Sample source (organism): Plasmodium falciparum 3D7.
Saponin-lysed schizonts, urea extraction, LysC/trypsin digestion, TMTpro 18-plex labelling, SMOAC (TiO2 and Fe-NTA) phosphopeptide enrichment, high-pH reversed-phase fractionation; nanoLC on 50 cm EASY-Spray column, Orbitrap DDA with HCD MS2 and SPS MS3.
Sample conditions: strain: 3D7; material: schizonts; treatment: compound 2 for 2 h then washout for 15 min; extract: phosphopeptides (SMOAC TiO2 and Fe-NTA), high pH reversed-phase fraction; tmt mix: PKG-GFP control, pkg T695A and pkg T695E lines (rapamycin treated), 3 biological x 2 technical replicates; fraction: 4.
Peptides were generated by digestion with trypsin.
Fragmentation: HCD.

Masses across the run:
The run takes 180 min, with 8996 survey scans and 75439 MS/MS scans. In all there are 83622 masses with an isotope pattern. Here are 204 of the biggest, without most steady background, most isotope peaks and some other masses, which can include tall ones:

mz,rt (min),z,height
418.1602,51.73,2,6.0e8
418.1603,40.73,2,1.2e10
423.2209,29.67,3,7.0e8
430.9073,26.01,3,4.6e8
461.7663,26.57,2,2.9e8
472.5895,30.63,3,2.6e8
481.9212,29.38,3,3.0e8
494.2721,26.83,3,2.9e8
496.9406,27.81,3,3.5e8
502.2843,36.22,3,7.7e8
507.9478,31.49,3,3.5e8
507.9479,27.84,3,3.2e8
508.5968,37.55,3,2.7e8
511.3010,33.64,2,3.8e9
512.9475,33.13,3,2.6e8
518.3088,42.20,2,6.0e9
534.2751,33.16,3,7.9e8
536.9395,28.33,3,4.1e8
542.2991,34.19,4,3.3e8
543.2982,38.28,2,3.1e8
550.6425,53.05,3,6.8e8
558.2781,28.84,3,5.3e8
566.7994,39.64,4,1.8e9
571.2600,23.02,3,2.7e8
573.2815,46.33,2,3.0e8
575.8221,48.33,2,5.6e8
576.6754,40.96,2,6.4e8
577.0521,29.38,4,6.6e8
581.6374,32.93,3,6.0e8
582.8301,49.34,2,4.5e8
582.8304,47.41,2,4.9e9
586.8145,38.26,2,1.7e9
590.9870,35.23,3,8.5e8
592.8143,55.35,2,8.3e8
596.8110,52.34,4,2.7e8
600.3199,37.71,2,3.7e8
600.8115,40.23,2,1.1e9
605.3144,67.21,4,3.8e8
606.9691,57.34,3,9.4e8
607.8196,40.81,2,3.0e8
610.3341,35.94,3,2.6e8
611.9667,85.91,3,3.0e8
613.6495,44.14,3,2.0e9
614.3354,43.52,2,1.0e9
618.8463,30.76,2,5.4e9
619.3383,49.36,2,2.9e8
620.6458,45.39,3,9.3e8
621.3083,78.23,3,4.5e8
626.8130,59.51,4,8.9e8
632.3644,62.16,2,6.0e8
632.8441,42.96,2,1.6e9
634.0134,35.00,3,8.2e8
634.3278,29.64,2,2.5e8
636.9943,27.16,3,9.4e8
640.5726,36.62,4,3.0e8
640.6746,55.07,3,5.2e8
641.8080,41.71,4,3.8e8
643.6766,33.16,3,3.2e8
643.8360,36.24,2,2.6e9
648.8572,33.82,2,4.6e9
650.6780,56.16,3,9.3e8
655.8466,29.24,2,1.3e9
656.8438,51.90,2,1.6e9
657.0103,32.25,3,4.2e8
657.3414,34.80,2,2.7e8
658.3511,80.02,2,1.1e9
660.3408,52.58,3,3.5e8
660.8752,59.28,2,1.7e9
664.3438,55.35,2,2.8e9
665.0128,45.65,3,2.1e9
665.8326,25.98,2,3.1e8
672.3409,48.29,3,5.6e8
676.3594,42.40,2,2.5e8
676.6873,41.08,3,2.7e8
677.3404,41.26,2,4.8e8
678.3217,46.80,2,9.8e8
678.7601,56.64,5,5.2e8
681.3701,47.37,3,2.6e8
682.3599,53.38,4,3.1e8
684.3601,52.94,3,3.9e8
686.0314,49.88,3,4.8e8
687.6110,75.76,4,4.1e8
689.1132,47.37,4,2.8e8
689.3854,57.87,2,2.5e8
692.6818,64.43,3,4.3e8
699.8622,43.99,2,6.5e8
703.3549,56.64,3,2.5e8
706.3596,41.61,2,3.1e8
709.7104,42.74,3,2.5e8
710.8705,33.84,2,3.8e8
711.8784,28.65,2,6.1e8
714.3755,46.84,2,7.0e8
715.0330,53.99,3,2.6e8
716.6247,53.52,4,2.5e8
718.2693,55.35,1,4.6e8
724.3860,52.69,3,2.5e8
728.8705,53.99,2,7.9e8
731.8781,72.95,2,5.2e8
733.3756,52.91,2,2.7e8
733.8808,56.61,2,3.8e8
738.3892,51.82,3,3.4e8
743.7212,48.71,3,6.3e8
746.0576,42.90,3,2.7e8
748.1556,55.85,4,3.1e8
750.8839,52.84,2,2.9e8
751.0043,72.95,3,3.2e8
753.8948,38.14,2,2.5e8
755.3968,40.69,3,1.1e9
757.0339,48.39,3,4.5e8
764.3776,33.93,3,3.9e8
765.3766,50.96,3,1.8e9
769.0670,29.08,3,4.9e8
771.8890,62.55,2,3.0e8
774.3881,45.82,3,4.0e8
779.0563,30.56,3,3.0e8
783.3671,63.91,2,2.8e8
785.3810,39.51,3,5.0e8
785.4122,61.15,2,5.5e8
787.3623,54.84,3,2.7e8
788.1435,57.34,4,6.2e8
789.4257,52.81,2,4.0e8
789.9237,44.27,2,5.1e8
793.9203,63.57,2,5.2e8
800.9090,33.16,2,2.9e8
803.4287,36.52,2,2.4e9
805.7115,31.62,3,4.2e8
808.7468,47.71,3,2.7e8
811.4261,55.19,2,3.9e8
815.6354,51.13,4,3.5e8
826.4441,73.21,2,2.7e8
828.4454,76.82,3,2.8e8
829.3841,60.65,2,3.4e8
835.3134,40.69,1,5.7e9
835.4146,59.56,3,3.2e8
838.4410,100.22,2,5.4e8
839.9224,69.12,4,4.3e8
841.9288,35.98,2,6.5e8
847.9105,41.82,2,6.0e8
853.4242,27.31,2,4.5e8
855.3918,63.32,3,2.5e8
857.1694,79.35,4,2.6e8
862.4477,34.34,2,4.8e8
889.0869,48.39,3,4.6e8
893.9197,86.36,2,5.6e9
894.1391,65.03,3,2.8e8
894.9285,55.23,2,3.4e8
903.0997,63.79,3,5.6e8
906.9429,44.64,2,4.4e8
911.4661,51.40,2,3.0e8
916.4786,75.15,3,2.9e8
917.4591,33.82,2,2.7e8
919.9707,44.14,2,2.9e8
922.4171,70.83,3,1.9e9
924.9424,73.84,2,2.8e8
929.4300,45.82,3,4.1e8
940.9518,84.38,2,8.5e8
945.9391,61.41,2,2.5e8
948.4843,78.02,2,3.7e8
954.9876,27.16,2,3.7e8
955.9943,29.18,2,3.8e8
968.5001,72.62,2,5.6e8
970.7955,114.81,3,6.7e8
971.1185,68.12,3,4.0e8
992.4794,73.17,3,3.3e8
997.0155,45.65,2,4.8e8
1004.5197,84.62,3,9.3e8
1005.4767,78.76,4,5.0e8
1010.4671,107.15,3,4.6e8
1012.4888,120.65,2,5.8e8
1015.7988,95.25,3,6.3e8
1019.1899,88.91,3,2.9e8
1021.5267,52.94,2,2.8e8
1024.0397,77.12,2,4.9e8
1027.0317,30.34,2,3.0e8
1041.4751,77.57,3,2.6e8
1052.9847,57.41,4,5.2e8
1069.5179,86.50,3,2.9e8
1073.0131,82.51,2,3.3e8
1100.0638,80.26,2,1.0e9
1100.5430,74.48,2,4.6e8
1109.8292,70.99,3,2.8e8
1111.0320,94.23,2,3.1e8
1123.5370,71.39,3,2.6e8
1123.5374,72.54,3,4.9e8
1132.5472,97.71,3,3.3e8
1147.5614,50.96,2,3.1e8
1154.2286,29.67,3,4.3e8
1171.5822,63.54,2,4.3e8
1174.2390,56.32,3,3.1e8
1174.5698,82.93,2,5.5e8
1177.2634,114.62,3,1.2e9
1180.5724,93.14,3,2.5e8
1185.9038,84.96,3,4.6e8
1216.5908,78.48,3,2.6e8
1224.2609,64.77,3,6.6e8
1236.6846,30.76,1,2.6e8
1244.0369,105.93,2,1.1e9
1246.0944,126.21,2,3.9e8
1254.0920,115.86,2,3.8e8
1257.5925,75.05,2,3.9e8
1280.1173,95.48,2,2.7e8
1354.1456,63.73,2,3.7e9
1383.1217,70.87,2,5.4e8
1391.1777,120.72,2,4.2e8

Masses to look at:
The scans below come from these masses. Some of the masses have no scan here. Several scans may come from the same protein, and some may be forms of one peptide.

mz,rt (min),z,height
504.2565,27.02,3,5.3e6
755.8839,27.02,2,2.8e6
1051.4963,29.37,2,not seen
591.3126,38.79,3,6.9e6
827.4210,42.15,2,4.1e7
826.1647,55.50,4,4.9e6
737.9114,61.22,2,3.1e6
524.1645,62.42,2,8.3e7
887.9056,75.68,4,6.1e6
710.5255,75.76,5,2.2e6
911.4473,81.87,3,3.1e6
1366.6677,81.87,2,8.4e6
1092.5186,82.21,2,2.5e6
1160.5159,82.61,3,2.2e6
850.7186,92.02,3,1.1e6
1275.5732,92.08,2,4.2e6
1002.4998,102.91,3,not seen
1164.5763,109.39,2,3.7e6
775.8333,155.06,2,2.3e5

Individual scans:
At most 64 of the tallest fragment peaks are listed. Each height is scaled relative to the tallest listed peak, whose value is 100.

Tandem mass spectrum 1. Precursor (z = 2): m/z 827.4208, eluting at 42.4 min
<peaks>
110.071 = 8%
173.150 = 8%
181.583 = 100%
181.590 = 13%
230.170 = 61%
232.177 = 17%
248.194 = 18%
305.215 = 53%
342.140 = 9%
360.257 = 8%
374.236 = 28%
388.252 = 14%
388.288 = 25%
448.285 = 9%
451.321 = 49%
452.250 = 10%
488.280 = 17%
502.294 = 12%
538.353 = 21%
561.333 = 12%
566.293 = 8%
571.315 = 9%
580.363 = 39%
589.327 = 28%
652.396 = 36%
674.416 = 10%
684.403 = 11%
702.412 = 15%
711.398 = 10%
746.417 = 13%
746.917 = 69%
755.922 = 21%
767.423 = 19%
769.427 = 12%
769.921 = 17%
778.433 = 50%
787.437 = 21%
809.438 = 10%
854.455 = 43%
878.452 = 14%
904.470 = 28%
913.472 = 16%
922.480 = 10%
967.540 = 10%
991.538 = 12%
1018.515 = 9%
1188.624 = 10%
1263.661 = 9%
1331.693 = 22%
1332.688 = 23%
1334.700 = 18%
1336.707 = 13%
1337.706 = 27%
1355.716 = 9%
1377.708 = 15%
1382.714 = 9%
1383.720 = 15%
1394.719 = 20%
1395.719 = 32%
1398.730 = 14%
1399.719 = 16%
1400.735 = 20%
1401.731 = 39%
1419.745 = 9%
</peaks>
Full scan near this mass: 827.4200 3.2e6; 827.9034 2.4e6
Candidates:
- [TMTpro]-S[Phospho]NTISDNSK[TMTpro]: 0.95
Protein: WD repeat-containing protein, putative (PF3D7_1138800, Q8IHX6)
Assigned peaks:
<peaks>
110.071 = 8% n/a
173.150 = 8% n/a
181.583 = 100% n/a
181.590 = 13% n/a
230.170 = 61% n/a
232.177 = 17% n/a
248.194 = 18% n/a
305.215 = 53% cleaved tag
342.140 = 9% n/a
360.257 = 8% n/a
374.236 = 28% n/a
388.252 = 14% n/a
388.288 = 25% n/a
448.285 = 9% n/a
451.321 = 49% y1
452.250 = 10% n/a
488.280 = 17% b2-98
502.294 = 12% n/a
538.353 = 21% y2
561.333 = 12% n/a
566.293 = 8% n/a
571.315 = 9% n/a
580.363 = 39% n/a
589.327 = 28% b3-98
652.396 = 36% y3
674.416 = 10% n/a
684.403 = 11% n/a
702.412 = 15% b4-98
711.398 = 10% n/a
746.417 = 13% n/a
746.917 = 69% n/a
755.922 = 21% n/a
767.423 = 19% y4
769.427 = 12% n/a
769.921 = 17% n/a
778.433 = 50% parent-98^2
787.437 = 21% n/a
809.438 = 10% n/a
854.455 = 43% y5
878.452 = 14% n/a
904.470 = 28% b6-98
913.472 = 16% n/a
922.480 = 10% n/a
967.540 = 10% y6
991.538 = 12% n/a
1018.515 = 9% b7-98
1188.624 = 10% n/a
1263.661 = 9% n/a
1331.693 = 22% n/a
1332.688 = 23% n/a
1334.700 = 18% n/a
1336.707 = 13% n/a
1337.706 = 27% n/a
1355.716 = 9% n/a
1377.708 = 15% n/a
1382.714 = 9% n/a
1383.720 = 15% n/a
1394.719 = 20% n/a
1395.719 = 32% n/a
1398.730 = 14% n/a
1399.719 = 16% n/a
1400.735 = 20% n/a
1401.731 = 39% n/a
1419.745 = 9% n/a
</peaks>

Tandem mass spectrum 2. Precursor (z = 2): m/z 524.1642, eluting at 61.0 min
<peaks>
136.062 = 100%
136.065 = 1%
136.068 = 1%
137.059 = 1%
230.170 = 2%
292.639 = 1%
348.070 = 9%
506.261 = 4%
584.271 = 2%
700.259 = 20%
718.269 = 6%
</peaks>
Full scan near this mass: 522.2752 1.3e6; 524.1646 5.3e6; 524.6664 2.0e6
Candidates: not identified

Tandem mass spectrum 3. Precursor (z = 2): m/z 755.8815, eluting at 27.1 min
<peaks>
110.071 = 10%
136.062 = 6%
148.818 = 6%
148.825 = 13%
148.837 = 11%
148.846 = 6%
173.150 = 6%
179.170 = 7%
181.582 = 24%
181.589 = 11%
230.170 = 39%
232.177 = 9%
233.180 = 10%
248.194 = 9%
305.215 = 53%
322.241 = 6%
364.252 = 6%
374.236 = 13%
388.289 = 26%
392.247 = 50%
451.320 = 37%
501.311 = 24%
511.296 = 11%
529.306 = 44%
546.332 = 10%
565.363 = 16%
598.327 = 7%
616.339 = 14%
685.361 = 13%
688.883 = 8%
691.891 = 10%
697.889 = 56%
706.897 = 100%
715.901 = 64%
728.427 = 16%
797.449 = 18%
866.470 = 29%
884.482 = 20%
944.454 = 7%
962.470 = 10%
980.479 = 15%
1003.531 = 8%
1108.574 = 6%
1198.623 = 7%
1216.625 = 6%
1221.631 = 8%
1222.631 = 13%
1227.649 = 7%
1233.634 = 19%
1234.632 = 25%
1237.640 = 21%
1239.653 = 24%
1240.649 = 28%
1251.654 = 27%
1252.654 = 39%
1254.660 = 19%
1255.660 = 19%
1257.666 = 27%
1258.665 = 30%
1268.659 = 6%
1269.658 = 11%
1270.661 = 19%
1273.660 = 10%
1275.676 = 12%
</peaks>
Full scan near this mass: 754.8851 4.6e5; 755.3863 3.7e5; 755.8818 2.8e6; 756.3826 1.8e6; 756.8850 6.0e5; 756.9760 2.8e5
Candidates:
- [TMTpro]-SHSS[Phospho]YNK[TMTpro]: 0.99
Protein: RNA-binding protein, putative (PF3D7_1139100, Q8IHX4)
Assigned peaks:
<peaks>
110.071 = 10% imm. H
136.062 = 6% n/a
148.818 = 6% n/a
148.825 = 13% n/a
148.837 = 11% n/a
148.846 = 6% n/a
173.150 = 6% n/a
179.170 = 7% n/a
181.582 = 24% n/a
181.589 = 11% n/a
230.170 = 39% n/a
232.177 = 9% n/a
233.180 = 10% n/a
248.194 = 9% n/a
305.215 = 53% cleaved tag
322.241 = 6% n/a
364.252 = 6% a1
374.236 = 13% n/a
388.289 = 26% n/a
392.247 = 50% b1
451.320 = 37% y1
501.311 = 24% a2
511.296 = 11% b2-18
529.306 = 44% b2
546.332 = 10% n/a
565.363 = 16% y2
598.327 = 7% b3-18
616.339 = 14% b3
685.361 = 13% b4-98
688.883 = 8% n/a
691.891 = 10% n/a
697.889 = 56% n/a
706.897 = 100% parent-98^2
715.901 = 64% n/a
728.427 = 16% y3
797.449 = 18% y4-98
866.470 = 29% n/a
884.482 = 20% y5-98
944.454 = 7% n/a
962.470 = 10% b6-98
980.479 = 15% n/a
1003.531 = 8% n/a
1108.574 = 6% n/a
1198.623 = 7% n/a
1216.625 = 6% n/a
1221.631 = 8% n/a
1222.631 = 13% n/a
1227.649 = 7% n/a
1233.634 = 19% n/a
1234.632 = 25% n/a
1237.640 = 21% n/a
1239.653 = 24% n/a
1240.649 = 28% n/a
1251.654 = 27% n/a
1252.654 = 39% n/a
1254.660 = 19% n/a
1255.660 = 19% n/a
1257.666 = 27% n/a
1258.665 = 30% n/a
1268.659 = 6% n/a
1269.658 = 11% n/a
1270.661 = 19% n/a
1273.660 = 10% n/a
1275.676 = 12% n/a
</peaks>

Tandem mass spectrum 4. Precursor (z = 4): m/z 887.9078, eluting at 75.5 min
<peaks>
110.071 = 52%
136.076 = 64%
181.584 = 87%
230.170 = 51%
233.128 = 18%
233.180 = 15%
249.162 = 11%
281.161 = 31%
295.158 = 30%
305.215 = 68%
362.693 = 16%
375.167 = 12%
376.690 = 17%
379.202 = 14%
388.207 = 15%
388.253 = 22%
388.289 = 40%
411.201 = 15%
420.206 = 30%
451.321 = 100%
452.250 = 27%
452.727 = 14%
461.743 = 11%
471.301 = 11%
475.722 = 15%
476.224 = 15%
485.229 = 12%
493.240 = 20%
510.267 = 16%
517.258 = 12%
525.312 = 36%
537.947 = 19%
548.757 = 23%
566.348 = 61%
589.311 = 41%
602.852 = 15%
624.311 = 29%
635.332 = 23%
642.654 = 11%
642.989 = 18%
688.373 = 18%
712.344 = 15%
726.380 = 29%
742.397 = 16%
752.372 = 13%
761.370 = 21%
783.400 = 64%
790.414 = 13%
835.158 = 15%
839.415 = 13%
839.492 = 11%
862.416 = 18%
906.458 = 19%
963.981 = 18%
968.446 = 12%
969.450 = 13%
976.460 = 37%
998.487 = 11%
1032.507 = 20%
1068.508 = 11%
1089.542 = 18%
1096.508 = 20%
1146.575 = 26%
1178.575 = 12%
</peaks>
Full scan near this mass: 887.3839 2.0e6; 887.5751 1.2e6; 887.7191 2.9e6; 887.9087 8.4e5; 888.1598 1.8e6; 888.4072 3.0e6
Candidates:
- [TMTpro]-M[Oxidation]HYSEQPYNM[Oxidation]INRES[Phospho]LENLGC[Carbamidomethyl]DK[TMTpro]: 0.85
- [TMTpro]-M[Oxidation]HYSEQPY[Phospho]NM[Oxidation]INRESLENLGC[Carbamidomethyl]DK[TMTpro]: 0.05
Protein: WD repeat-containing protein, putative (PF3D7_1138800, Q8IHX6)
Assigned peaks (best match):
<peaks>
110.071 = 52% imm. H
136.076 = 64% imm. Y
181.584 = 87% n/a
230.170 = 51% n/a
233.128 = 18% n/a
233.180 = 15% n/a
249.162 = 11% n/a
281.161 = 31% n/a
295.158 = 30% b2^2
305.215 = 68% cleaved tag
362.693 = 16% n/a
375.167 = 12% int(PYN)
376.690 = 17% b3^2
379.202 = 14% n/a
388.207 = 15% n/a
388.253 = 22% n/a
388.289 = 40% n/a
411.201 = 15% b4-18^2
420.206 = 30% b4^2
451.321 = 100% y1
452.250 = 27% b1
452.727 = 14% n/a
461.743 = 11% n/a
471.301 = 11% n/a
475.722 = 15% b5-18^2
476.224 = 15% b5-18^2 13C
485.229 = 12% n/a
493.240 = 20% n/a
510.267 = 16% n/a
517.258 = 12% n/a
525.312 = 36% b2-64
537.947 = 19% n/a
548.757 = 23% b6^2
566.348 = 61% y2
589.311 = 41% b2
602.852 = 15% n/a
624.311 = 29% n/a
635.332 = 23% n/a
642.654 = 11% n/a
642.989 = 18% n/a
688.373 = 18% b3-64
712.344 = 15% n/a
726.380 = 29% y3
742.397 = 16% n/a
752.372 = 13% b3
761.370 = 21% n/a
783.400 = 64% y4
790.414 = 13% n/a
835.158 = 15% n/a
839.415 = 13% n/a
839.492 = 11% n/a
862.416 = 18% n/a
906.458 = 19% n/a
963.981 = 18% n/a
968.446 = 12% b5
969.450 = 13% b5 13C
976.460 = 37% n/a
998.487 = 11% n/a
1032.507 = 20% b6-64
1068.508 = 11% a6
1089.542 = 18% n/a
1096.508 = 20% b6
1146.575 = 26% n/a
1178.575 = 12% n/a
</peaks>

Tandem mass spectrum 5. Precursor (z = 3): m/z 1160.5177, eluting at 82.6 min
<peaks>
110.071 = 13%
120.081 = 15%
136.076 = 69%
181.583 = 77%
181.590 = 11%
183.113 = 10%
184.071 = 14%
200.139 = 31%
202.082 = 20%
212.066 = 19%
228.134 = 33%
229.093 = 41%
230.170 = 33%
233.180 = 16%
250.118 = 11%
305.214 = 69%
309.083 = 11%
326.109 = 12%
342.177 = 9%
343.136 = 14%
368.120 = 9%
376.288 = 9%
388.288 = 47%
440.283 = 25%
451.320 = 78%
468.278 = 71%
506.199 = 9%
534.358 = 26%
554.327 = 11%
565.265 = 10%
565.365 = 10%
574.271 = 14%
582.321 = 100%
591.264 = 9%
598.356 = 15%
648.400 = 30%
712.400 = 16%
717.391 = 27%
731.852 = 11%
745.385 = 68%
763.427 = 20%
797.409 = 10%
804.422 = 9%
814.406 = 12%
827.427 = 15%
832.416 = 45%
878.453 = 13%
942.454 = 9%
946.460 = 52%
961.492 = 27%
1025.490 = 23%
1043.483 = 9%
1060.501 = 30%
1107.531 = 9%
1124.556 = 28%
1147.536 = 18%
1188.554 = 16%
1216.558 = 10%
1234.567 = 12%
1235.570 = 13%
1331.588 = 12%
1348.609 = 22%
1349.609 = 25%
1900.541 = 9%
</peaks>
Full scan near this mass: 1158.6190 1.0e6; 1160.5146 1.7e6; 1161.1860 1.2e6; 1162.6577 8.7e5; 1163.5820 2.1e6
Candidates:
- [TMTpro]-YNYSNNSSNININNNYYT[Phospho]DDNM[Oxidation]K[TMTpro]: 0.98
Protein: C2 domain-containing protein (PF3D7_1110100, A0A143ZYA8)
Assigned peaks:
<peaks>
110.071 = 13% n/a
120.081 = 15% n/a
136.076 = 69% imm. Y
181.583 = 77% n/a
181.590 = 11% n/a
183.113 = 10% n/a
184.071 = 14% int(SN-18)
200.139 = 31% int(NI-28)
202.082 = 20% int(SN)
212.066 = 19% n/a
228.134 = 33% int(NI)
229.093 = 41% int(NN)
230.170 = 33% n/a
233.180 = 16% n/a
250.118 = 11% n/a
305.214 = 69% cleaved tag
309.083 = 11% n/a
326.109 = 12% n/a
342.177 = 9% int(NIN)
343.136 = 14% int(NNN)
368.120 = 9% n/a
376.288 = 9% n/a
388.288 = 47% n/a
440.283 = 25% a1
451.320 = 78% y1
468.278 = 71% b1
506.199 = 9% int(NNNY)
534.358 = 26% y2-64
554.327 = 11% a2
565.265 = 10% n/a
565.365 = 10% n/a
574.271 = 14% n/a
582.321 = 100% b2
591.264 = 9% n/a
598.356 = 15% y2
648.400 = 30% y3-64
712.400 = 16% y3
717.391 = 27% a3
731.852 = 11% n/a
745.385 = 68% b3
763.427 = 20% y4-64
797.409 = 10% n/a
804.422 = 9% a4
814.406 = 12% b4-18
827.427 = 15% y4
832.416 = 45% b4
878.453 = 13% y5-64
942.454 = 9% y5
946.460 = 52% b5
961.492 = 27% n/a
1025.490 = 23% y6-98
1043.483 = 9% b6-17
1060.501 = 30% b6
1107.531 = 9% n/a
1124.556 = 28% n/a
1147.536 = 18% b7
1188.554 = 16% y7-98
1216.558 = 10% b8-18
1234.567 = 12% b8
1235.570 = 13% b8 13C
1331.588 = 12% b9-17
1348.609 = 22% b9
1349.609 = 25% b9 13C
1900.541 = 9% n/a
</peaks>

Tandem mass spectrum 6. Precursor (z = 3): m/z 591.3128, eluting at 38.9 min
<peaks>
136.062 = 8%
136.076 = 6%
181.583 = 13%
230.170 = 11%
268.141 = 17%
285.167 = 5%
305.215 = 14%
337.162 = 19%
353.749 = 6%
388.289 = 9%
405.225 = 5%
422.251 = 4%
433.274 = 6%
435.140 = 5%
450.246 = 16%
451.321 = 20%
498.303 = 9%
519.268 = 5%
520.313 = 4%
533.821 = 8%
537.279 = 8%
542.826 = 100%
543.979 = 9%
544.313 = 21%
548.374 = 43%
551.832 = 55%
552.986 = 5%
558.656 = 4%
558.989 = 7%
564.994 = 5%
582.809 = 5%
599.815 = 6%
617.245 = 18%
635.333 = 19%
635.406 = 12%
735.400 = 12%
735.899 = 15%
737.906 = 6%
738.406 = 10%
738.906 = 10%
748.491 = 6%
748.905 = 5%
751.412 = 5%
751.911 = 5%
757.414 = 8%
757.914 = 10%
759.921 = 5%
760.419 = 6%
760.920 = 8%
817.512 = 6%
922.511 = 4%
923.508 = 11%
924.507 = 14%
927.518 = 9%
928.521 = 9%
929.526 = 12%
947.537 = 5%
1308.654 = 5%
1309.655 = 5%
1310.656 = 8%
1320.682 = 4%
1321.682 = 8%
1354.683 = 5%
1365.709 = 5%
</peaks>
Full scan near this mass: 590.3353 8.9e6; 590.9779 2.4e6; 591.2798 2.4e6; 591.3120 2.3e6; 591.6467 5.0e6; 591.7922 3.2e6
Candidates:
- [TMTpro]-QSDY[Phospho]TSVRK[TMTpro]: 0.35
- [TMTpro]-QSDYTS[Phospho]VRK[TMTpro]: 0.15
- [TMTpro]-QSDYT[Phospho]SVRK[TMTpro]: 0.05
Protein: WD repeat-containing protein, putative (PF3D7_1138800, Q8IHX6), if the peptide is right
Assigned peaks (best match):
<peaks>
136.062 = 8% n/a
136.076 = 6% imm. Y
181.583 = 13% n/a
230.170 = 11% n/a
268.141 = 17% n/a
285.167 = 5% n/a
305.215 = 14% cleaved tag
337.162 = 19% n/a
353.749 = 6% y3^2
388.289 = 9% n/a
405.225 = 5% n/a
422.251 = 4% n/a
433.274 = 6% b1
435.140 = 5% n/a
450.246 = 16% n/a
451.321 = 20% y1
498.303 = 9% n/a
519.268 = 5% n/a
520.313 = 4% n/a
533.821 = 8% n/a
537.279 = 8% n/a
542.826 = 100% n/a
543.979 = 9% n/a
544.313 = 21% n/a
548.374 = 43% n/a
551.832 = 55% n/a
552.986 = 5% n/a
558.656 = 4% parent-98^3
558.989 = 7% parent-98^3 13C
564.994 = 5% n/a
582.809 = 5% n/a
599.815 = 6% n/a
617.245 = 18% n/a
635.333 = 19% b3
635.406 = 12% n/a
735.400 = 12% n/a
735.899 = 15% n/a
737.906 = 6% n/a
738.406 = 10% n/a
738.906 = 10% n/a
748.491 = 6% n/a
748.905 = 5% n/a
751.412 = 5% n/a
751.911 = 5% n/a
757.414 = 8% n/a
757.914 = 10% n/a
759.921 = 5% n/a
760.419 = 6% n/a
760.920 = 8% n/a
817.512 = 6% n/a
922.511 = 4% n/a
923.508 = 11% n/a
924.507 = 14% n/a
927.518 = 9% n/a
928.521 = 9% n/a
929.526 = 12% n/a
947.537 = 5% n/a
1308.654 = 5% n/a
1309.655 = 5% n/a
1310.656 = 8% n/a
1320.682 = 4% n/a
1321.682 = 8% n/a
1354.683 = 5% n/a
1365.709 = 5% n/a
</peaks>

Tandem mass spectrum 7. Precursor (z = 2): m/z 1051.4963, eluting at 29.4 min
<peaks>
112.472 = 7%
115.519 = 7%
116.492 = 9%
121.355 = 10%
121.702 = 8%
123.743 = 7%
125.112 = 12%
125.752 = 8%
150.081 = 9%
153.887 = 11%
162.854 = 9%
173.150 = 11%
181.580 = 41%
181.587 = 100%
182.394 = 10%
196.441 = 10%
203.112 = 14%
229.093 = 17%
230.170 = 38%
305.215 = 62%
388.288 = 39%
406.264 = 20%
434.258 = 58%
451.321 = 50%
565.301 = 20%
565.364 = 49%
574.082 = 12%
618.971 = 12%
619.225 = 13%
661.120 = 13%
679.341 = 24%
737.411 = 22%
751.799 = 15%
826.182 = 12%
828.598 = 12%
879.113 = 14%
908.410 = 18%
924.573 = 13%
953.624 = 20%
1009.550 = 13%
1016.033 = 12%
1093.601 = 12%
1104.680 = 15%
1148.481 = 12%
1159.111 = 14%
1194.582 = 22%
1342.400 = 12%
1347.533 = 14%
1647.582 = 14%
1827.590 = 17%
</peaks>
Candidates: none found

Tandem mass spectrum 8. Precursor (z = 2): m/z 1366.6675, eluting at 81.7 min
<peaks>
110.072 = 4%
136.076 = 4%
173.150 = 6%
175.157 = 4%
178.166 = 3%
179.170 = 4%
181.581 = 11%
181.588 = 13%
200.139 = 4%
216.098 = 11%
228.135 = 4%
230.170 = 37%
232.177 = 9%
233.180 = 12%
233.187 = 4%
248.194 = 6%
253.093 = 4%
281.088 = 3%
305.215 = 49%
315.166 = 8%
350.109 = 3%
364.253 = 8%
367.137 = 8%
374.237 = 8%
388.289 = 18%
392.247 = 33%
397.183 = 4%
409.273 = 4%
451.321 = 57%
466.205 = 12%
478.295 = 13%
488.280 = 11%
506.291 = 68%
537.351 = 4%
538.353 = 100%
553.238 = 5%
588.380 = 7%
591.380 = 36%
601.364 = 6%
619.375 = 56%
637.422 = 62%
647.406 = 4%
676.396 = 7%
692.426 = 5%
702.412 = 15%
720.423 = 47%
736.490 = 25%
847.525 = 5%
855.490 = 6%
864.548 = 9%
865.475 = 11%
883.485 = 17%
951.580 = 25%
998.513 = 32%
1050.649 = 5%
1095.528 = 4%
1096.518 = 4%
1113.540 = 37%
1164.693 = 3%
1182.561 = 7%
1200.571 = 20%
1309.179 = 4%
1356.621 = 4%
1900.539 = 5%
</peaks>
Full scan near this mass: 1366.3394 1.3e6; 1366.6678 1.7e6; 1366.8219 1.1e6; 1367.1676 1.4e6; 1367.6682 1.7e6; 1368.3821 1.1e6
Candidates:
- [TMTpro]-SNITYDDSSS[Phospho]NNVSQVVSK[TMTpro]: 0.50
- [TMTpro]-SNITYDDSS[Phospho]SNNVSQVVSK[TMTpro]: 0.50
Protein: Uncharacterized protein (PF3D7_1224100, Q8I5H6)
Assigned peaks (best match):
<peaks>
110.072 = 4% n/a
136.076 = 4% imm. Y
173.150 = 6% n/a
175.157 = 4% n/a
178.166 = 3% n/a
179.170 = 4% n/a
181.581 = 11% n/a
181.588 = 13% n/a
200.139 = 4% int(NI-28)
216.098 = 11% int(SQ)
228.135 = 4% int(NI)
230.170 = 37% n/a
232.177 = 9% n/a
233.180 = 12% n/a
233.187 = 4% n/a
248.194 = 6% n/a
253.093 = 4% n/a
281.088 = 3% n/a
305.215 = 49% cleaved tag
315.166 = 8% int(VSQ)
350.109 = 3% n/a
364.253 = 8% a1
367.137 = 8% n/a
374.237 = 8% n/a
388.289 = 18% n/a
392.247 = 33% b1
397.183 = 4% n/a
409.273 = 4% n/a
451.321 = 57% y1
466.205 = 12% n/a
478.295 = 13% a2
488.280 = 11% b2-18
506.291 = 68% b2
537.351 = 4% n/a
538.353 = 100% y2
553.238 = 5% n/a
588.380 = 7% n/a
591.380 = 36% a3
601.364 = 6% b3-18
619.375 = 56% b3
637.422 = 62% y3
647.406 = 4% n/a
676.396 = 7% n/a
692.426 = 5% a4
702.412 = 15% b4-18
720.423 = 47% b4
736.490 = 25% y4
847.525 = 5% y5-17
855.490 = 6% a5
864.548 = 9% y5
865.475 = 11% b5-18
883.485 = 17% b5
951.580 = 25% y6
998.513 = 32% b6
1050.649 = 5% y7
1095.528 = 4% b7-18
1096.518 = 4% b7-17
1113.540 = 37% b7
1164.693 = 3% y8
1182.561 = 7% b8-18
1200.571 = 20% b8
1309.179 = 4% n/a
1356.621 = 4% b10-98
1900.539 = 5% n/a
</peaks>

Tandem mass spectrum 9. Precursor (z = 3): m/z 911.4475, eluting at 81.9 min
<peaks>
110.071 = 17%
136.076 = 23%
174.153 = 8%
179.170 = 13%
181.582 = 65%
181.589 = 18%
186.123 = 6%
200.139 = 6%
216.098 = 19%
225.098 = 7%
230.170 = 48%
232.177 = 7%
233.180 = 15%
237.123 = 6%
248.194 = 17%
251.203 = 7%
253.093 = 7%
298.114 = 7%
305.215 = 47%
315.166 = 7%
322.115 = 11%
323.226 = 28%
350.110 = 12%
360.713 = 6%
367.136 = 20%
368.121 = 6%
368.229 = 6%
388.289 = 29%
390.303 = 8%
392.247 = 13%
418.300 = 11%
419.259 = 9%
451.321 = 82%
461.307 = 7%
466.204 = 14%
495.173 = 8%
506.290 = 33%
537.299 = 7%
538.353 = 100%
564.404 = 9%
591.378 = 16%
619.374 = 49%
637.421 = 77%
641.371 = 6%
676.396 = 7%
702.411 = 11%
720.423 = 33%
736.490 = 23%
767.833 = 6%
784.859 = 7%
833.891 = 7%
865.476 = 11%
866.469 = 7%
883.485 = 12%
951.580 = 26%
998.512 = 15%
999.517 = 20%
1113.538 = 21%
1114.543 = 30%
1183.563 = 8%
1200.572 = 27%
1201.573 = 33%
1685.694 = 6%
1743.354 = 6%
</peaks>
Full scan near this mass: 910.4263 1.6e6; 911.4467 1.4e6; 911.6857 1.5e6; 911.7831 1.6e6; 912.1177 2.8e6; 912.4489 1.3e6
Candidates:
- [TMTpro]-SNITYDDSSS[Phospho]NNVSQVVSK[TMTpro]: 0.50
- [TMTpro]-SNITYDDSS[Phospho]SNNVSQVVSK[TMTpro]: 0.40
Protein: Uncharacterized protein (PF3D7_1224100, Q8I5H6)
Assigned peaks (best match):
<peaks>
110.071 = 17% n/a
136.076 = 23% imm. Y
174.153 = 8% n/a
179.170 = 13% n/a
181.582 = 65% n/a
181.589 = 18% n/a
186.123 = 6% n/a
200.139 = 6% n/a
216.098 = 19% int(SQ)
225.098 = 7% n/a
230.170 = 48% n/a
232.177 = 7% n/a
233.180 = 15% n/a
237.123 = 6% n/a
248.194 = 17% n/a
251.203 = 7% n/a
253.093 = 7% n/a
298.114 = 7% n/a
305.215 = 47% cleaved tag
315.166 = 7% int(VSQ)
322.115 = 11% n/a
323.226 = 28% n/a
350.110 = 12% n/a
360.713 = 6% n/a
367.136 = 20% n/a
368.121 = 6% n/a
368.229 = 6% n/a
388.289 = 29% n/a
390.303 = 8% n/a
392.247 = 13% b1
418.300 = 11% n/a
419.259 = 9% n/a
451.321 = 82% y1
461.307 = 7% n/a
466.204 = 14% n/a
495.173 = 8% int(TYDD)
506.290 = 33% b2
537.299 = 7% n/a
538.353 = 100% y2
564.404 = 9% n/a
591.378 = 16% a3
619.374 = 49% b3
637.421 = 77% y3
641.371 = 6% n/a
676.396 = 7% n/a
702.411 = 11% b4-18
720.423 = 33% b4
736.490 = 23% y4
767.833 = 6% n/a
784.859 = 7% n/a
833.891 = 7% n/a
865.476 = 11% b5-18
866.469 = 7% n/a
883.485 = 12% b5
951.580 = 26% y6
998.512 = 15% b6
999.517 = 20% n/a
1113.538 = 21% b7
1114.543 = 30% n/a
1183.563 = 8% n/a
1200.572 = 27% b8
1201.573 = 33% b8 13C
1685.694 = 6% n/a
1743.354 = 6% n/a
</peaks>

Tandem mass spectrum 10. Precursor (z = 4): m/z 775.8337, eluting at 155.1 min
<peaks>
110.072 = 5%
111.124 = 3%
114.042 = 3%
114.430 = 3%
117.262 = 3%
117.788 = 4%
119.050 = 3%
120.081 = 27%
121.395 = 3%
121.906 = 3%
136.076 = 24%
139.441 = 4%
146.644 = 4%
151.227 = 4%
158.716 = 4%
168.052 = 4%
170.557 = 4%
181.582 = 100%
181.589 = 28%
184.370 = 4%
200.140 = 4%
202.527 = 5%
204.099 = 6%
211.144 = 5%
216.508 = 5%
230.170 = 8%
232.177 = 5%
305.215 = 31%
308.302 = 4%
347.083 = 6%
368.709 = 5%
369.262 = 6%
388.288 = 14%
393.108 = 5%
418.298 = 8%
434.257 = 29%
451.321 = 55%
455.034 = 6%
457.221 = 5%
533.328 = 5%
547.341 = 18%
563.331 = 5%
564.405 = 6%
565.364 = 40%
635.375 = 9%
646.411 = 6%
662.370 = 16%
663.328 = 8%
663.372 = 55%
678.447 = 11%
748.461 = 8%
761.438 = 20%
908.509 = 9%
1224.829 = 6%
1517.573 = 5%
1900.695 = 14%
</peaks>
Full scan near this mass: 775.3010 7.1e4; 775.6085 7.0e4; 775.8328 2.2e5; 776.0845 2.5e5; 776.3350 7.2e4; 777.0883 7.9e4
Candidates: unknown

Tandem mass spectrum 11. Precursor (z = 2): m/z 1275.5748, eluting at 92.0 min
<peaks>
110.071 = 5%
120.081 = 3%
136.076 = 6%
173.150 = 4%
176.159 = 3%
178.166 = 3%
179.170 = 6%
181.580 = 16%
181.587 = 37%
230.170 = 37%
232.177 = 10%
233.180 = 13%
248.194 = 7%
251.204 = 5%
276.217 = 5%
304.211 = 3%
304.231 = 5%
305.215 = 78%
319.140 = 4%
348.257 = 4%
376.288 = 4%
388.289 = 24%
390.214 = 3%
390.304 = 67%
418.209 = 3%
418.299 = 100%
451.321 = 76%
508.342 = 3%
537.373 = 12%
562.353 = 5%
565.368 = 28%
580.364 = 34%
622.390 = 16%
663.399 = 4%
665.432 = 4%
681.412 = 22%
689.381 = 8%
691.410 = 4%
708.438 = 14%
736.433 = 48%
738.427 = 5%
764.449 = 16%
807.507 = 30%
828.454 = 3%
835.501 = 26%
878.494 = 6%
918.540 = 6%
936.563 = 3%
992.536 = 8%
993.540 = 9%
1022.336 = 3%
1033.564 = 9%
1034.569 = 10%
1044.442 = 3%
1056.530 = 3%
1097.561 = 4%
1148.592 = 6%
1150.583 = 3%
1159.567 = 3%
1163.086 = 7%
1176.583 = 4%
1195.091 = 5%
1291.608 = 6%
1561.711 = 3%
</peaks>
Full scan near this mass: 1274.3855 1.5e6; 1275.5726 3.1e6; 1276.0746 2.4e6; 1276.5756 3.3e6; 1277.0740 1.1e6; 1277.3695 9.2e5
Candidates:
- [TMTpro]-IFGNVM[Oxidation]DDS[Phospho]DNNM[Oxidation]TEK[TMTpro]: 0.99
Protein: WD repeat-containing protein, putative (PF3D7_1138800, Q8IHX6)
Assigned peaks:
<peaks>
110.071 = 5% n/a
120.081 = 3% imm. F
136.076 = 6% n/a
173.150 = 4% n/a
176.159 = 3% n/a
178.166 = 3% n/a
179.170 = 6% n/a
181.580 = 16% n/a
181.587 = 37% n/a
230.170 = 37% n/a
232.177 = 10% n/a
233.180 = 13% n/a
248.194 = 7% n/a
251.204 = 5% n/a
276.217 = 5% n/a
304.211 = 3% n/a
304.231 = 5% n/a
305.215 = 78% cleaved tag
319.140 = 4% int(FGN)
348.257 = 4% n/a
376.288 = 4% n/a
388.289 = 24% n/a
390.214 = 3% n/a
390.304 = 67% a1
418.209 = 3% int(FGNV)
418.299 = 100% b1
451.321 = 76% y1
508.342 = 3% n/a
537.373 = 12% a2
562.353 = 5% y2-18
565.368 = 28% b2
580.364 = 34% y2
622.390 = 16% b3
663.399 = 4% y3-18
665.432 = 4% n/a
681.412 = 22% y3
689.381 = 8% n/a
691.410 = 4% n/a
708.438 = 14% a4
736.433 = 48% b4
738.427 = 5% n/a
764.449 = 16% y4-64
807.507 = 30% a5
828.454 = 3% y4
835.501 = 26% b5
878.494 = 6% y5-64
918.540 = 6% b6-64
936.563 = 3% n/a
992.536 = 8% y6-64
993.540 = 9% y6-64 13C
1022.336 = 3% n/a
1033.564 = 9% b7-64
1034.569 = 10% b7-64 13C
1044.442 = 3% n/a
1056.530 = 3% y6
1097.561 = 4% b7
1148.592 = 6% b8-64
1150.583 = 3% n/a
1159.567 = 3% n/a
1163.086 = 7% n/a
1176.583 = 4% n/a
1195.091 = 5% n/a
1291.608 = 6% n/a
1561.711 = 3% n/a
</peaks>

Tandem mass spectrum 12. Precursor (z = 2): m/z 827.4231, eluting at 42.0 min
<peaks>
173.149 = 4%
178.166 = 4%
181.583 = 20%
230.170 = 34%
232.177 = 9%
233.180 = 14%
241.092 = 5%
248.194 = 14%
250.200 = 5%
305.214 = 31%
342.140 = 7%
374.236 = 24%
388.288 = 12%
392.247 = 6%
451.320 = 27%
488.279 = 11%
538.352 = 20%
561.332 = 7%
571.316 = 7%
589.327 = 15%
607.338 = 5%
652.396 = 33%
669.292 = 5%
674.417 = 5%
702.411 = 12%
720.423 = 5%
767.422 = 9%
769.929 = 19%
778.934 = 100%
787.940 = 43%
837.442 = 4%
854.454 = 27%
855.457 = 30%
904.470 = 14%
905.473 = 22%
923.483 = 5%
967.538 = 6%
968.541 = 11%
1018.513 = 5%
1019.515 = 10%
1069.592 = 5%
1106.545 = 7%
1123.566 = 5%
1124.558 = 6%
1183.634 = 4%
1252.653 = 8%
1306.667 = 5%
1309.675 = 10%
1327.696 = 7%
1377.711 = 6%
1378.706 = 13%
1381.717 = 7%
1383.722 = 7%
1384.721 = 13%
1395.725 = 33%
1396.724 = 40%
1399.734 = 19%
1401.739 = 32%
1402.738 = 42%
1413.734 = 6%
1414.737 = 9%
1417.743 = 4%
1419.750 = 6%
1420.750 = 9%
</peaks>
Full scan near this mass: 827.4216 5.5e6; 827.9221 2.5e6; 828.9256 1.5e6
Same precursor as scan 1 and at about the same time. Recurring here: scan 1's y1, y2, y3, y4, y5 and y6.
Candidates:
- [TMTpro]-S[Phospho]NTISDNSK[TMTpro]: 0.70
- [TMTpro]-SNT[Phospho]ISDNSK[TMTpro]: 0.25
Protein: WD repeat-containing protein, putative (PF3D7_1138800, Q8IHX6)
Assigned peaks (best match):
<peaks>
173.149 = 4% n/a
178.166 = 4% n/a
181.583 = 20% n/a
230.170 = 34% n/a
232.177 = 9% n/a
233.180 = 14% n/a
241.092 = 5% n/a
248.194 = 14% n/a
250.200 = 5% n/a
305.214 = 31% cleaved tag
342.140 = 7% n/a
374.236 = 24% n/a
388.288 = 12% n/a
392.247 = 6% n/a
451.320 = 27% y1
488.279 = 11% b2-98
538.352 = 20% y2
561.332 = 7% n/a
571.316 = 7% n/a
589.327 = 15% b3-98
607.338 = 5% n/a
652.396 = 33% y3
669.292 = 5% b3-18
674.417 = 5% n/a
702.411 = 12% b4-98
720.423 = 5% n/a
767.422 = 9% y4
769.929 = 19% n/a
778.934 = 100% n/a
787.940 = 43% n/a
837.442 = 4% n/a
854.454 = 27% y5
855.457 = 30% y5 13C
904.470 = 14% b6-98
905.473 = 22% n/a
923.483 = 5% n/a
967.538 = 6% y6
968.541 = 11% n/a
1018.513 = 5% b7-98
1019.515 = 10% n/a
1069.592 = 5% n/a
1106.545 = 7% n/a
1123.566 = 5% n/a
1124.558 = 6% n/a
1183.634 = 4% n/a
1252.653 = 8% n/a
1306.667 = 5% n/a
1309.675 = 10% n/a
1327.696 = 7% n/a
1377.711 = 6% n/a
1378.706 = 13% n/a
1381.717 = 7% n/a
1383.722 = 7% n/a
1384.721 = 13% n/a
1395.725 = 33% n/a
1396.724 = 40% n/a
1399.734 = 19% n/a
1401.739 = 32% n/a
1402.738 = 42% n/a
1413.734 = 6% n/a
1414.737 = 9% n/a
1417.743 = 4% n/a
1419.750 = 6% n/a
1420.750 = 9% n/a
</peaks>

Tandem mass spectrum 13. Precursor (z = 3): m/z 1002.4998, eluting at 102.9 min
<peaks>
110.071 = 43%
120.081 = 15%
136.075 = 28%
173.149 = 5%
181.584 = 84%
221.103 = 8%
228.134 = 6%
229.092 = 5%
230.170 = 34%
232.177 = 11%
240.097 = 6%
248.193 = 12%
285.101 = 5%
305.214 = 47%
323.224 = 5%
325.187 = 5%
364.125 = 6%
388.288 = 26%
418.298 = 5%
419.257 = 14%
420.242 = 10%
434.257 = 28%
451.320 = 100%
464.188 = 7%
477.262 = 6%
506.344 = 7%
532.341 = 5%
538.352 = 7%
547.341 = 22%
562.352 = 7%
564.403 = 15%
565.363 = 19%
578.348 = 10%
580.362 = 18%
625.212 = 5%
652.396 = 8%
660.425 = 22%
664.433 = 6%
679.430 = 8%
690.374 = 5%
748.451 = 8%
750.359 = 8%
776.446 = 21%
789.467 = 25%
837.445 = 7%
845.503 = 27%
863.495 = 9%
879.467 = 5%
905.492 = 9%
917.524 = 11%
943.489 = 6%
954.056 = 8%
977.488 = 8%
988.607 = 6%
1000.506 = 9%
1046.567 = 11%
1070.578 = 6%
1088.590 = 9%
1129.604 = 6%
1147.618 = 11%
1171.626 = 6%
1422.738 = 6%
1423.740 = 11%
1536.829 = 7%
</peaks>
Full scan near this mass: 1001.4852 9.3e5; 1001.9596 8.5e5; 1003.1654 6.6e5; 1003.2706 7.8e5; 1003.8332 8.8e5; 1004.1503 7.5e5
Candidates:
- [TMTpro]-ELIEQETFAGLHM[Oxidation]ENPS[Phospho]VEK[TMTpro]: 0.99
Protein: Vacuolar transporter chaperone, putative (PF3D7_0622300, C6KT60)
Assigned peaks:
<peaks>
110.071 = 43% imm. H
120.081 = 15% imm. F
136.075 = 28% n/a
173.149 = 5% n/a
181.584 = 84% n/a
221.103 = 8% n/a
228.134 = 6% n/a
229.092 = 5% n/a
230.170 = 34% n/a
232.177 = 11% n/a
240.097 = 6% n/a
248.193 = 12% n/a
285.101 = 5% int(HM[Oxidation])
305.214 = 47% cleaved tag
323.224 = 5% n/a
325.187 = 5% n/a
364.125 = 6% int(PS[Phospho]V)
388.288 = 26% n/a
418.298 = 5% n/a
419.257 = 14% n/a
420.242 = 10% n/a
434.257 = 28% b1
451.320 = 100% y1
464.188 = 7% n/a
477.262 = 6% n/a
506.344 = 7% n/a
532.341 = 5% n/a
538.352 = 7% n/a
547.341 = 22% b2
562.352 = 7% y2-18
564.403 = 15% n/a
565.363 = 19% n/a
578.348 = 10% n/a
580.362 = 18% y2
625.212 = 5% n/a
652.396 = 8% n/a
660.425 = 22% b3
664.433 = 6% n/a
679.430 = 8% y3
690.374 = 5% n/a
748.451 = 8% y4-98
750.359 = 8% n/a
776.446 = 21% n/a
789.467 = 25% b4
837.445 = 7% n/a
845.503 = 27% y5-98
863.495 = 9% n/a
879.467 = 5% n/a
905.492 = 9% n/a
917.524 = 11% b5
943.489 = 6% y5
954.056 = 8% n/a
977.488 = 8% n/a
988.607 = 6% n/a
1000.506 = 9% n/a
1046.567 = 11% b6
1070.578 = 6% n/a
1088.590 = 9% y7-98
1129.604 = 6% b7-18
1147.618 = 11% b7
1171.626 = 6% n/a
1422.738 = 6% b10
1423.740 = 11% n/a
1536.829 = 7% n/a
</peaks>

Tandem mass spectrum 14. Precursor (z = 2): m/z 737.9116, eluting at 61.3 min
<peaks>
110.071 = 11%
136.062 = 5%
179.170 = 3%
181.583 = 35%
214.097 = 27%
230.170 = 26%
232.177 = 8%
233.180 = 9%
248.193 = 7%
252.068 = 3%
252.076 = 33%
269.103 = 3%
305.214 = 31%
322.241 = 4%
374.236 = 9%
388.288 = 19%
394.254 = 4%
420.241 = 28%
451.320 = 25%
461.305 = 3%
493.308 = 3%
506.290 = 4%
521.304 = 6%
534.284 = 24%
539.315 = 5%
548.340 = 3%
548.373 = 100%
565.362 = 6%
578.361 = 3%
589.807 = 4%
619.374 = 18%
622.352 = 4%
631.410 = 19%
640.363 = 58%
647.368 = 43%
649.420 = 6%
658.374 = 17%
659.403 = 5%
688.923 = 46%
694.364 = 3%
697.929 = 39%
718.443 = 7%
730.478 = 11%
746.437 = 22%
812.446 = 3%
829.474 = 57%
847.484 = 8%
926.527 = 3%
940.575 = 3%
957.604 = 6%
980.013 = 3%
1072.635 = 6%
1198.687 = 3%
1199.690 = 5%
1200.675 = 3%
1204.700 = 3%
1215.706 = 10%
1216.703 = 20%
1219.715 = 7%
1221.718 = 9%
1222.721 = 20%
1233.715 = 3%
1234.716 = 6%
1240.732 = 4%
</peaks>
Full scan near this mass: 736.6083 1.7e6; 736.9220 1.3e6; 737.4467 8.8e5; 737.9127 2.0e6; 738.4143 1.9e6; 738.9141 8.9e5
Candidates:
- [TMTpro]-DNLVT[Phospho]PK[TMTpro]: 0.90
Protein: WD repeat-containing protein, putative (PF3D7_1138800, Q8IHX6)
Assigned peaks:
<peaks>
110.071 = 11% n/a
136.062 = 5% n/a
179.170 = 3% n/a
181.583 = 35% n/a
214.097 = 27% n/a
230.170 = 26% n/a
232.177 = 8% n/a
233.180 = 9% n/a
248.193 = 7% n/a
252.068 = 3% n/a
252.076 = 33% n/a
269.103 = 3% n/a
305.214 = 31% cleaved tag
322.241 = 4% n/a
374.236 = 9% n/a
388.288 = 19% n/a
394.254 = 4% n/a
420.241 = 28% b1
451.320 = 25% y1
461.305 = 3% n/a
493.308 = 3% n/a
506.290 = 4% a2
521.304 = 6% n/a
534.284 = 24% b2
539.315 = 5% n/a
548.340 = 3% n/a
548.373 = 100% y2
565.362 = 6% n/a
578.361 = 3% n/a
589.807 = 4% n/a
619.374 = 18% a3
622.352 = 4% n/a
631.410 = 19% y3-98
640.363 = 58% n/a
647.368 = 43% b3
649.420 = 6% n/a
658.374 = 17% n/a
659.403 = 5% n/a
688.923 = 46% parent-98^2
694.364 = 3% n/a
697.929 = 39% n/a
718.443 = 7% a4
730.478 = 11% y4-98
746.437 = 22% b4
812.446 = 3% n/a
829.474 = 57% b5-98
847.484 = 8% n/a
926.527 = 3% b6-98
940.575 = 3% n/a
957.604 = 6% y6-98
980.013 = 3% n/a
1072.635 = 6% n/a
1198.687 = 3% n/a
1199.690 = 5% n/a
1200.675 = 3% n/a
1204.700 = 3% n/a
1215.706 = 10% n/a
1216.703 = 20% n/a
1219.715 = 7% n/a
1221.718 = 9% n/a
1222.721 = 20% n/a
1233.715 = 3% n/a
1234.716 = 6% n/a
1240.732 = 4% n/a
</peaks>

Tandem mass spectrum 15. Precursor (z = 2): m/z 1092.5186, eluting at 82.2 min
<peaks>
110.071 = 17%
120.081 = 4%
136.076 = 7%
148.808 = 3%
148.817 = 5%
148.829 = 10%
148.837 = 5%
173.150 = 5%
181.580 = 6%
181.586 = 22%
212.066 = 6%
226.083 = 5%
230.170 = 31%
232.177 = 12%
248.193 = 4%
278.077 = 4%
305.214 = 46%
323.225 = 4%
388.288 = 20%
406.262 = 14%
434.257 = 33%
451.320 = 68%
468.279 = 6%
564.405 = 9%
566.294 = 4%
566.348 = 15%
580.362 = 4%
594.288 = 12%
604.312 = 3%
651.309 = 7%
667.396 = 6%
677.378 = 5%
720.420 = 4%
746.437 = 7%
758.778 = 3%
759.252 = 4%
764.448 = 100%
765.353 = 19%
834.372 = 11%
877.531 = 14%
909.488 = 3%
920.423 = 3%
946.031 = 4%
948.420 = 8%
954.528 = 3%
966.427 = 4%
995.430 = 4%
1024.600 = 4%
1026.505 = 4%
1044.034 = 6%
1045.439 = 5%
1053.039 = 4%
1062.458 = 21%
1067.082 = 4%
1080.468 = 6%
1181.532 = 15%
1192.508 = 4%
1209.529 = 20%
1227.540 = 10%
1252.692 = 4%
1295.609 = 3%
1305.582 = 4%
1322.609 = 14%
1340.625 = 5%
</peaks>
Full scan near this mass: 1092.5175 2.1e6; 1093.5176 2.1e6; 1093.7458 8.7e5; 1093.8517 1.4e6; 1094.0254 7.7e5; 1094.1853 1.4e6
Candidates:
- [TMTpro]-EC[Carbamidomethyl]GNS[Phospho]NNFLPTDK[TMTpro]: 0.99
Protein: RNA-binding protein, putative (PF3D7_1139100, Q8IHX4)
Assigned peaks:
<peaks>
110.071 = 17% n/a
120.081 = 4% imm. F
136.076 = 7% n/a
148.808 = 3% n/a
148.817 = 5% n/a
148.829 = 10% n/a
148.837 = 5% n/a
173.150 = 5% n/a
181.580 = 6% n/a
181.586 = 22% n/a
212.066 = 6% n/a
226.083 = 5% n/a
230.170 = 31% n/a
232.177 = 12% n/a
248.193 = 4% n/a
278.077 = 4% n/a
305.214 = 46% cleaved tag
323.225 = 4% n/a
388.288 = 20% n/a
406.262 = 14% a1
434.257 = 33% b1
451.320 = 68% y1
468.279 = 6% n/a
564.405 = 9% n/a
566.294 = 4% a2
566.348 = 15% y2
580.362 = 4% n/a
594.288 = 12% b2
604.312 = 3% n/a
651.309 = 7% b3
667.396 = 6% y3
677.378 = 5% n/a
720.420 = 4% n/a
746.437 = 7% y4-18
758.778 = 3% n/a
759.252 = 4% n/a
764.448 = 100% y4
765.353 = 19% b4
834.372 = 11% b5-98
877.531 = 14% y5
909.488 = 3% n/a
920.423 = 3% n/a
946.031 = 4% n/a
948.420 = 8% b6-98
954.528 = 3% n/a
966.427 = 4% n/a
995.430 = 4% n/a
1024.600 = 4% y6
1026.505 = 4% n/a
1044.034 = 6% n/a
1045.439 = 5% n/a
1053.039 = 4% n/a
1062.458 = 21% b7-98
1067.082 = 4% n/a
1080.468 = 6% n/a
1181.532 = 15% n/a
1192.508 = 4% n/a
1209.529 = 20% b8-98
1227.540 = 10% n/a
1252.692 = 4% y8
1295.609 = 3% n/a
1305.582 = 4% n/a
1322.609 = 14% b9-98
1340.625 = 5% n/a
</peaks>

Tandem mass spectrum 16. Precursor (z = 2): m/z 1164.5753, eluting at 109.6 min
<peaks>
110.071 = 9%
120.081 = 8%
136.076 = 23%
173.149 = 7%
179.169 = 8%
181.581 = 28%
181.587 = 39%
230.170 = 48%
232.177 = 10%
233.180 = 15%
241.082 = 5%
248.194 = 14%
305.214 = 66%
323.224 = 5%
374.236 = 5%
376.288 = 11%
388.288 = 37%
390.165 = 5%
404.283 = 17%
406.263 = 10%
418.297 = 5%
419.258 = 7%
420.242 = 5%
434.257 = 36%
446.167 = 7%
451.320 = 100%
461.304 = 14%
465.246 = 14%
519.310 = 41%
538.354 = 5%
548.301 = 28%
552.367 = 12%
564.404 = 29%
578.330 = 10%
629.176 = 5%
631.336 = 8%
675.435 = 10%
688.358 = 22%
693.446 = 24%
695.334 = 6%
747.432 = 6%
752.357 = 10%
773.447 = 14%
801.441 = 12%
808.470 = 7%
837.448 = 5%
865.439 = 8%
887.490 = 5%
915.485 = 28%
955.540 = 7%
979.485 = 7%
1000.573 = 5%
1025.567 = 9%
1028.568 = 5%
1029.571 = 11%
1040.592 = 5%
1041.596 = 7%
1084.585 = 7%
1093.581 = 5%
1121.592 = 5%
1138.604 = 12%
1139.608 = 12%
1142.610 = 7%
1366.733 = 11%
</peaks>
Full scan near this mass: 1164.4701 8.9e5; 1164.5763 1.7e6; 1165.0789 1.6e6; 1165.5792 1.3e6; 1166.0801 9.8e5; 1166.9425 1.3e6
Candidates:
- [TMTpro]-ENM[Oxidation]GININS[Phospho]FDELK[TMTpro]: 0.99
Protein: WD repeat-containing protein, putative (PF3D7_1138800, Q8IHX6)
Assigned peaks:
<peaks>
110.071 = 9% n/a
120.081 = 8% imm. F
136.076 = 23% n/a
173.149 = 7% n/a
179.169 = 8% n/a
181.581 = 28% n/a
181.587 = 39% n/a
230.170 = 48% n/a
232.177 = 10% n/a
233.180 = 15% n/a
241.082 = 5% n/a
248.194 = 14% n/a
305.214 = 66% cleaved tag
323.224 = 5% n/a
374.236 = 5% n/a
376.288 = 11% n/a
388.288 = 37% n/a
390.165 = 5% n/a
404.283 = 17% n/a
406.263 = 10% a1
418.297 = 5% n/a
419.258 = 7% n/a
420.242 = 5% n/a
434.257 = 36% b1
446.167 = 7% n/a
451.320 = 100% y1
461.304 = 14% n/a
465.246 = 14% n/a
519.310 = 41% n/a
538.354 = 5% n/a
548.301 = 28% b2
552.367 = 12% n/a
564.404 = 29% y2
578.330 = 10% n/a
629.176 = 5% n/a
631.336 = 8% b3-64
675.435 = 10% y3-18
688.358 = 22% b4-64
693.446 = 24% y3
695.334 = 6% b3
747.432 = 6% n/a
752.357 = 10% b4
773.447 = 14% n/a
801.441 = 12% b5-64
808.470 = 7% y4
837.448 = 5% a5
865.439 = 8% b5
887.490 = 5% n/a
915.485 = 28% b6-64
955.540 = 7% y5
979.485 = 7% b6
1000.573 = 5% n/a
1025.567 = 9% n/a
1028.568 = 5% b7-64
1029.571 = 11% n/a
1040.592 = 5% n/a
1041.596 = 7% n/a
1084.585 = 7% n/a
1093.581 = 5% n/a
1121.592 = 5% n/a
1138.604 = 12% y7-98
1139.608 = 12% y7-98 13C
1142.610 = 7% b8-64
1366.733 = 11% n/a
</peaks>

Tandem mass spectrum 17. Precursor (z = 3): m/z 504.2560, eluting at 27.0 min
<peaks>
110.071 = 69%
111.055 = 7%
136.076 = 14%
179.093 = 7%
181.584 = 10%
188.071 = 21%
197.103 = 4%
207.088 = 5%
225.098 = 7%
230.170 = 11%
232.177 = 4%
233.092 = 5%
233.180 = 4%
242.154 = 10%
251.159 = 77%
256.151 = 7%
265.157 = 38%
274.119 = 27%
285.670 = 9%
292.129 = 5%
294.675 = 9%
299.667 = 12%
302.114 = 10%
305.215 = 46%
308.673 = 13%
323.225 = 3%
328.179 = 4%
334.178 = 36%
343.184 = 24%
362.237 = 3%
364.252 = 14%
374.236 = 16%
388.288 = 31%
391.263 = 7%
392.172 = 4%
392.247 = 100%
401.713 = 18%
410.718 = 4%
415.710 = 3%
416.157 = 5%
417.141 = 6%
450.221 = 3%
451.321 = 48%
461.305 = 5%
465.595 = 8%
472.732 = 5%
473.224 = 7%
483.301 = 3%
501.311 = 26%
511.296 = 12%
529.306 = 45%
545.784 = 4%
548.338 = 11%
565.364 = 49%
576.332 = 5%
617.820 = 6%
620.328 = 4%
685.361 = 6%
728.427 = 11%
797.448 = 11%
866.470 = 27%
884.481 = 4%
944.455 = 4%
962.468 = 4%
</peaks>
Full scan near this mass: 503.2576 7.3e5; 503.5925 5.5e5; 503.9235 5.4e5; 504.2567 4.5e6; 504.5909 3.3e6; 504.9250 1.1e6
Same neutral mass as scan 3, at another charge and at about the same time. Shared peaks include that scan's b1, b2, y1, y2 and y3.
Candidates:
- [TMTpro]-SHSS[Phospho]YNK[TMTpro]: 0.75
- [TMTpro]-SHS[Phospho]SYNK[TMTpro]: 0.20
Protein: RNA-binding protein, putative (PF3D7_1139100, Q8IHX4)
Assigned peaks (best match):
<peaks>
110.071 = 69% imm. H
111.055 = 7% n/a
136.076 = 14% imm. Y
179.093 = 7% n/a
181.584 = 10% n/a
188.071 = 21% n/a
197.103 = 4% int(HS-28)
207.088 = 5% int(HS-18)
225.098 = 7% int(HS)
230.170 = 11% n/a
232.177 = 4% n/a
233.092 = 5% n/a
233.180 = 4% n/a
242.154 = 10% n/a
251.159 = 77% n/a
256.151 = 7% b2-18^2
265.157 = 38% b2^2
274.119 = 27% n/a
285.670 = 9% n/a
292.129 = 5% n/a
294.675 = 9% n/a
299.667 = 12% b3-18^2
302.114 = 10% n/a
305.215 = 46% cleaved tag
308.673 = 13% b3^2
323.225 = 3% n/a
328.179 = 4% n/a
334.178 = 36% n/a
343.184 = 24% b4-98^2
362.237 = 3% n/a
364.252 = 14% a1
374.236 = 16% n/a
388.288 = 31% n/a
391.263 = 7% n/a
392.172 = 4% b4^2
392.247 = 100% b1
401.713 = 18% n/a
410.718 = 4% n/a
415.710 = 3% n/a
416.157 = 5% n/a
417.141 = 6% n/a
450.221 = 3% n/a
451.321 = 48% y1
461.305 = 5% n/a
465.595 = 8% n/a
472.732 = 5% n/a
473.224 = 7% n/a
483.301 = 3% n/a
501.311 = 26% a2
511.296 = 12% b2-18
529.306 = 45% b2
545.784 = 4% n/a
548.338 = 11% y2-17
565.364 = 49% y2
576.332 = 5% n/a
617.820 = 6% n/a
620.328 = 4% n/a
685.361 = 6% b4-98
728.427 = 11% y3
797.448 = 11% y4-98
866.470 = 27% n/a
884.481 = 4% y5-98
944.455 = 4% n/a
962.468 = 4% b6-98
</peaks>

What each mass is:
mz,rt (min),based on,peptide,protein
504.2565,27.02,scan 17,[TMTpro]-SHSS[Phospho]YNK[TMTpro] (site uncertain),"RNA-binding protein, putative (Q8IHX4)"
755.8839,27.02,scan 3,[TMTpro]-SHSS[Phospho]YNK[TMTpro],"RNA-binding protein, putative (Q8IHX4)"
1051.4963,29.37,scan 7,unlabelled,-
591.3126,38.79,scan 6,[TMTpro]-QSDY[Phospho]TSVRK[TMTpro] (only a guess),"WD repeat-containing protein, putative (Q8IHX6), if the peptide is right"
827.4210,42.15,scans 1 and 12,[TMTpro]-S[Phospho]NTISDNSK[TMTpro],"WD repeat-containing protein, putative (Q8IHX6)"
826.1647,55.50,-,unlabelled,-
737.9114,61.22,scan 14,[TMTpro]-DNLVT[Phospho]PK[TMTpro],"WD repeat-containing protein, putative (Q8IHX6)"
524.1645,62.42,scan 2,unlabelled,-
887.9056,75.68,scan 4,[TMTpro]-M[Oxidation]HYSEQPYNM[Oxidation]INRES[Phospho]LENLGC[Carbamidomethyl]DK[TMTpro] (site uncertain),"WD repeat-containing protein, putative (Q8IHX6)"
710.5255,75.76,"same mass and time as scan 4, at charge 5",[TMTpro]-M[Oxidation]HYSEQPYNM[Oxidation]INRES[Phospho]LENLGC[Carbamidomethyl]DK[TMTpro] (site uncertain),"WD repeat-containing protein, putative (Q8IHX6)"
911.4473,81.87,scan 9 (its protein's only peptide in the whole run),[TMTpro]-SNITYDDSSS[Phospho]NNVSQVVSK[TMTpro] (site uncertain),Uncharacterized protein (Q8I5H6) (rests on one peptide)
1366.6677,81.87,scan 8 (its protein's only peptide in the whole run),[TMTpro]-SNITYDDSSS[Phospho]NNVSQVVSK[TMTpro] (site uncertain),Uncharacterized protein (Q8I5H6) (rests on one peptide)
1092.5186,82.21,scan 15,[TMTpro]-EC[Carbamidomethyl]GNS[Phospho]NNFLPTDK[TMTpro],"RNA-binding protein, putative (Q8IHX4)"
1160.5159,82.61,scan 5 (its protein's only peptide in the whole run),[TMTpro]-YNYSNNSSNININNNYYT[Phospho]DDNM[Oxidation]K[TMTpro],C2 domain-containing protein (A0A143ZYA8) (rests on one peptide)
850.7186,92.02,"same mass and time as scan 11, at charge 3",[TMTpro]-IFGNVM[Oxidation]DDS[Phospho]DNNM[Oxidation]TEK[TMTpro],"WD repeat-containing protein, putative (Q8IHX6)"
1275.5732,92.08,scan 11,[TMTpro]-IFGNVM[Oxidation]DDS[Phospho]DNNM[Oxidation]TEK[TMTpro],"WD repeat-containing protein, putative (Q8IHX6)"
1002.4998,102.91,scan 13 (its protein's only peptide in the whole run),[TMTpro]-ELIEQETFAGLHM[Oxidation]ENPS[Phospho]VEK[TMTpro],"Vacuolar transporter chaperone, putative (C6KT60) (rests on one peptide)"
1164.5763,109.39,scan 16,[TMTpro]-ENM[Oxidation]GININS[Phospho]FDELK[TMTpro],"WD repeat-containing protein, putative (Q8IHX6)"
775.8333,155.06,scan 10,unlabelled,-

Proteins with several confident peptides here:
- Scans 1, 4, 11, 12, 14 and 16: 5 peptides of WD repeat-containing protein, putative (PF3D7_1138800, Q8IHX6). These scans cover residues 1122-1130, 1167-1173, 1176-1198, 1206-1221 and 1779-1792 of its 1920 residues. Scan 6 may belong here too.
- Scans 3, 15 and 17: 2 peptides of RNA-binding protein, putative (PF3D7_1139100, Q8IHX4). These scans cover residues 822-828 and 890-902 of its 1791 residues.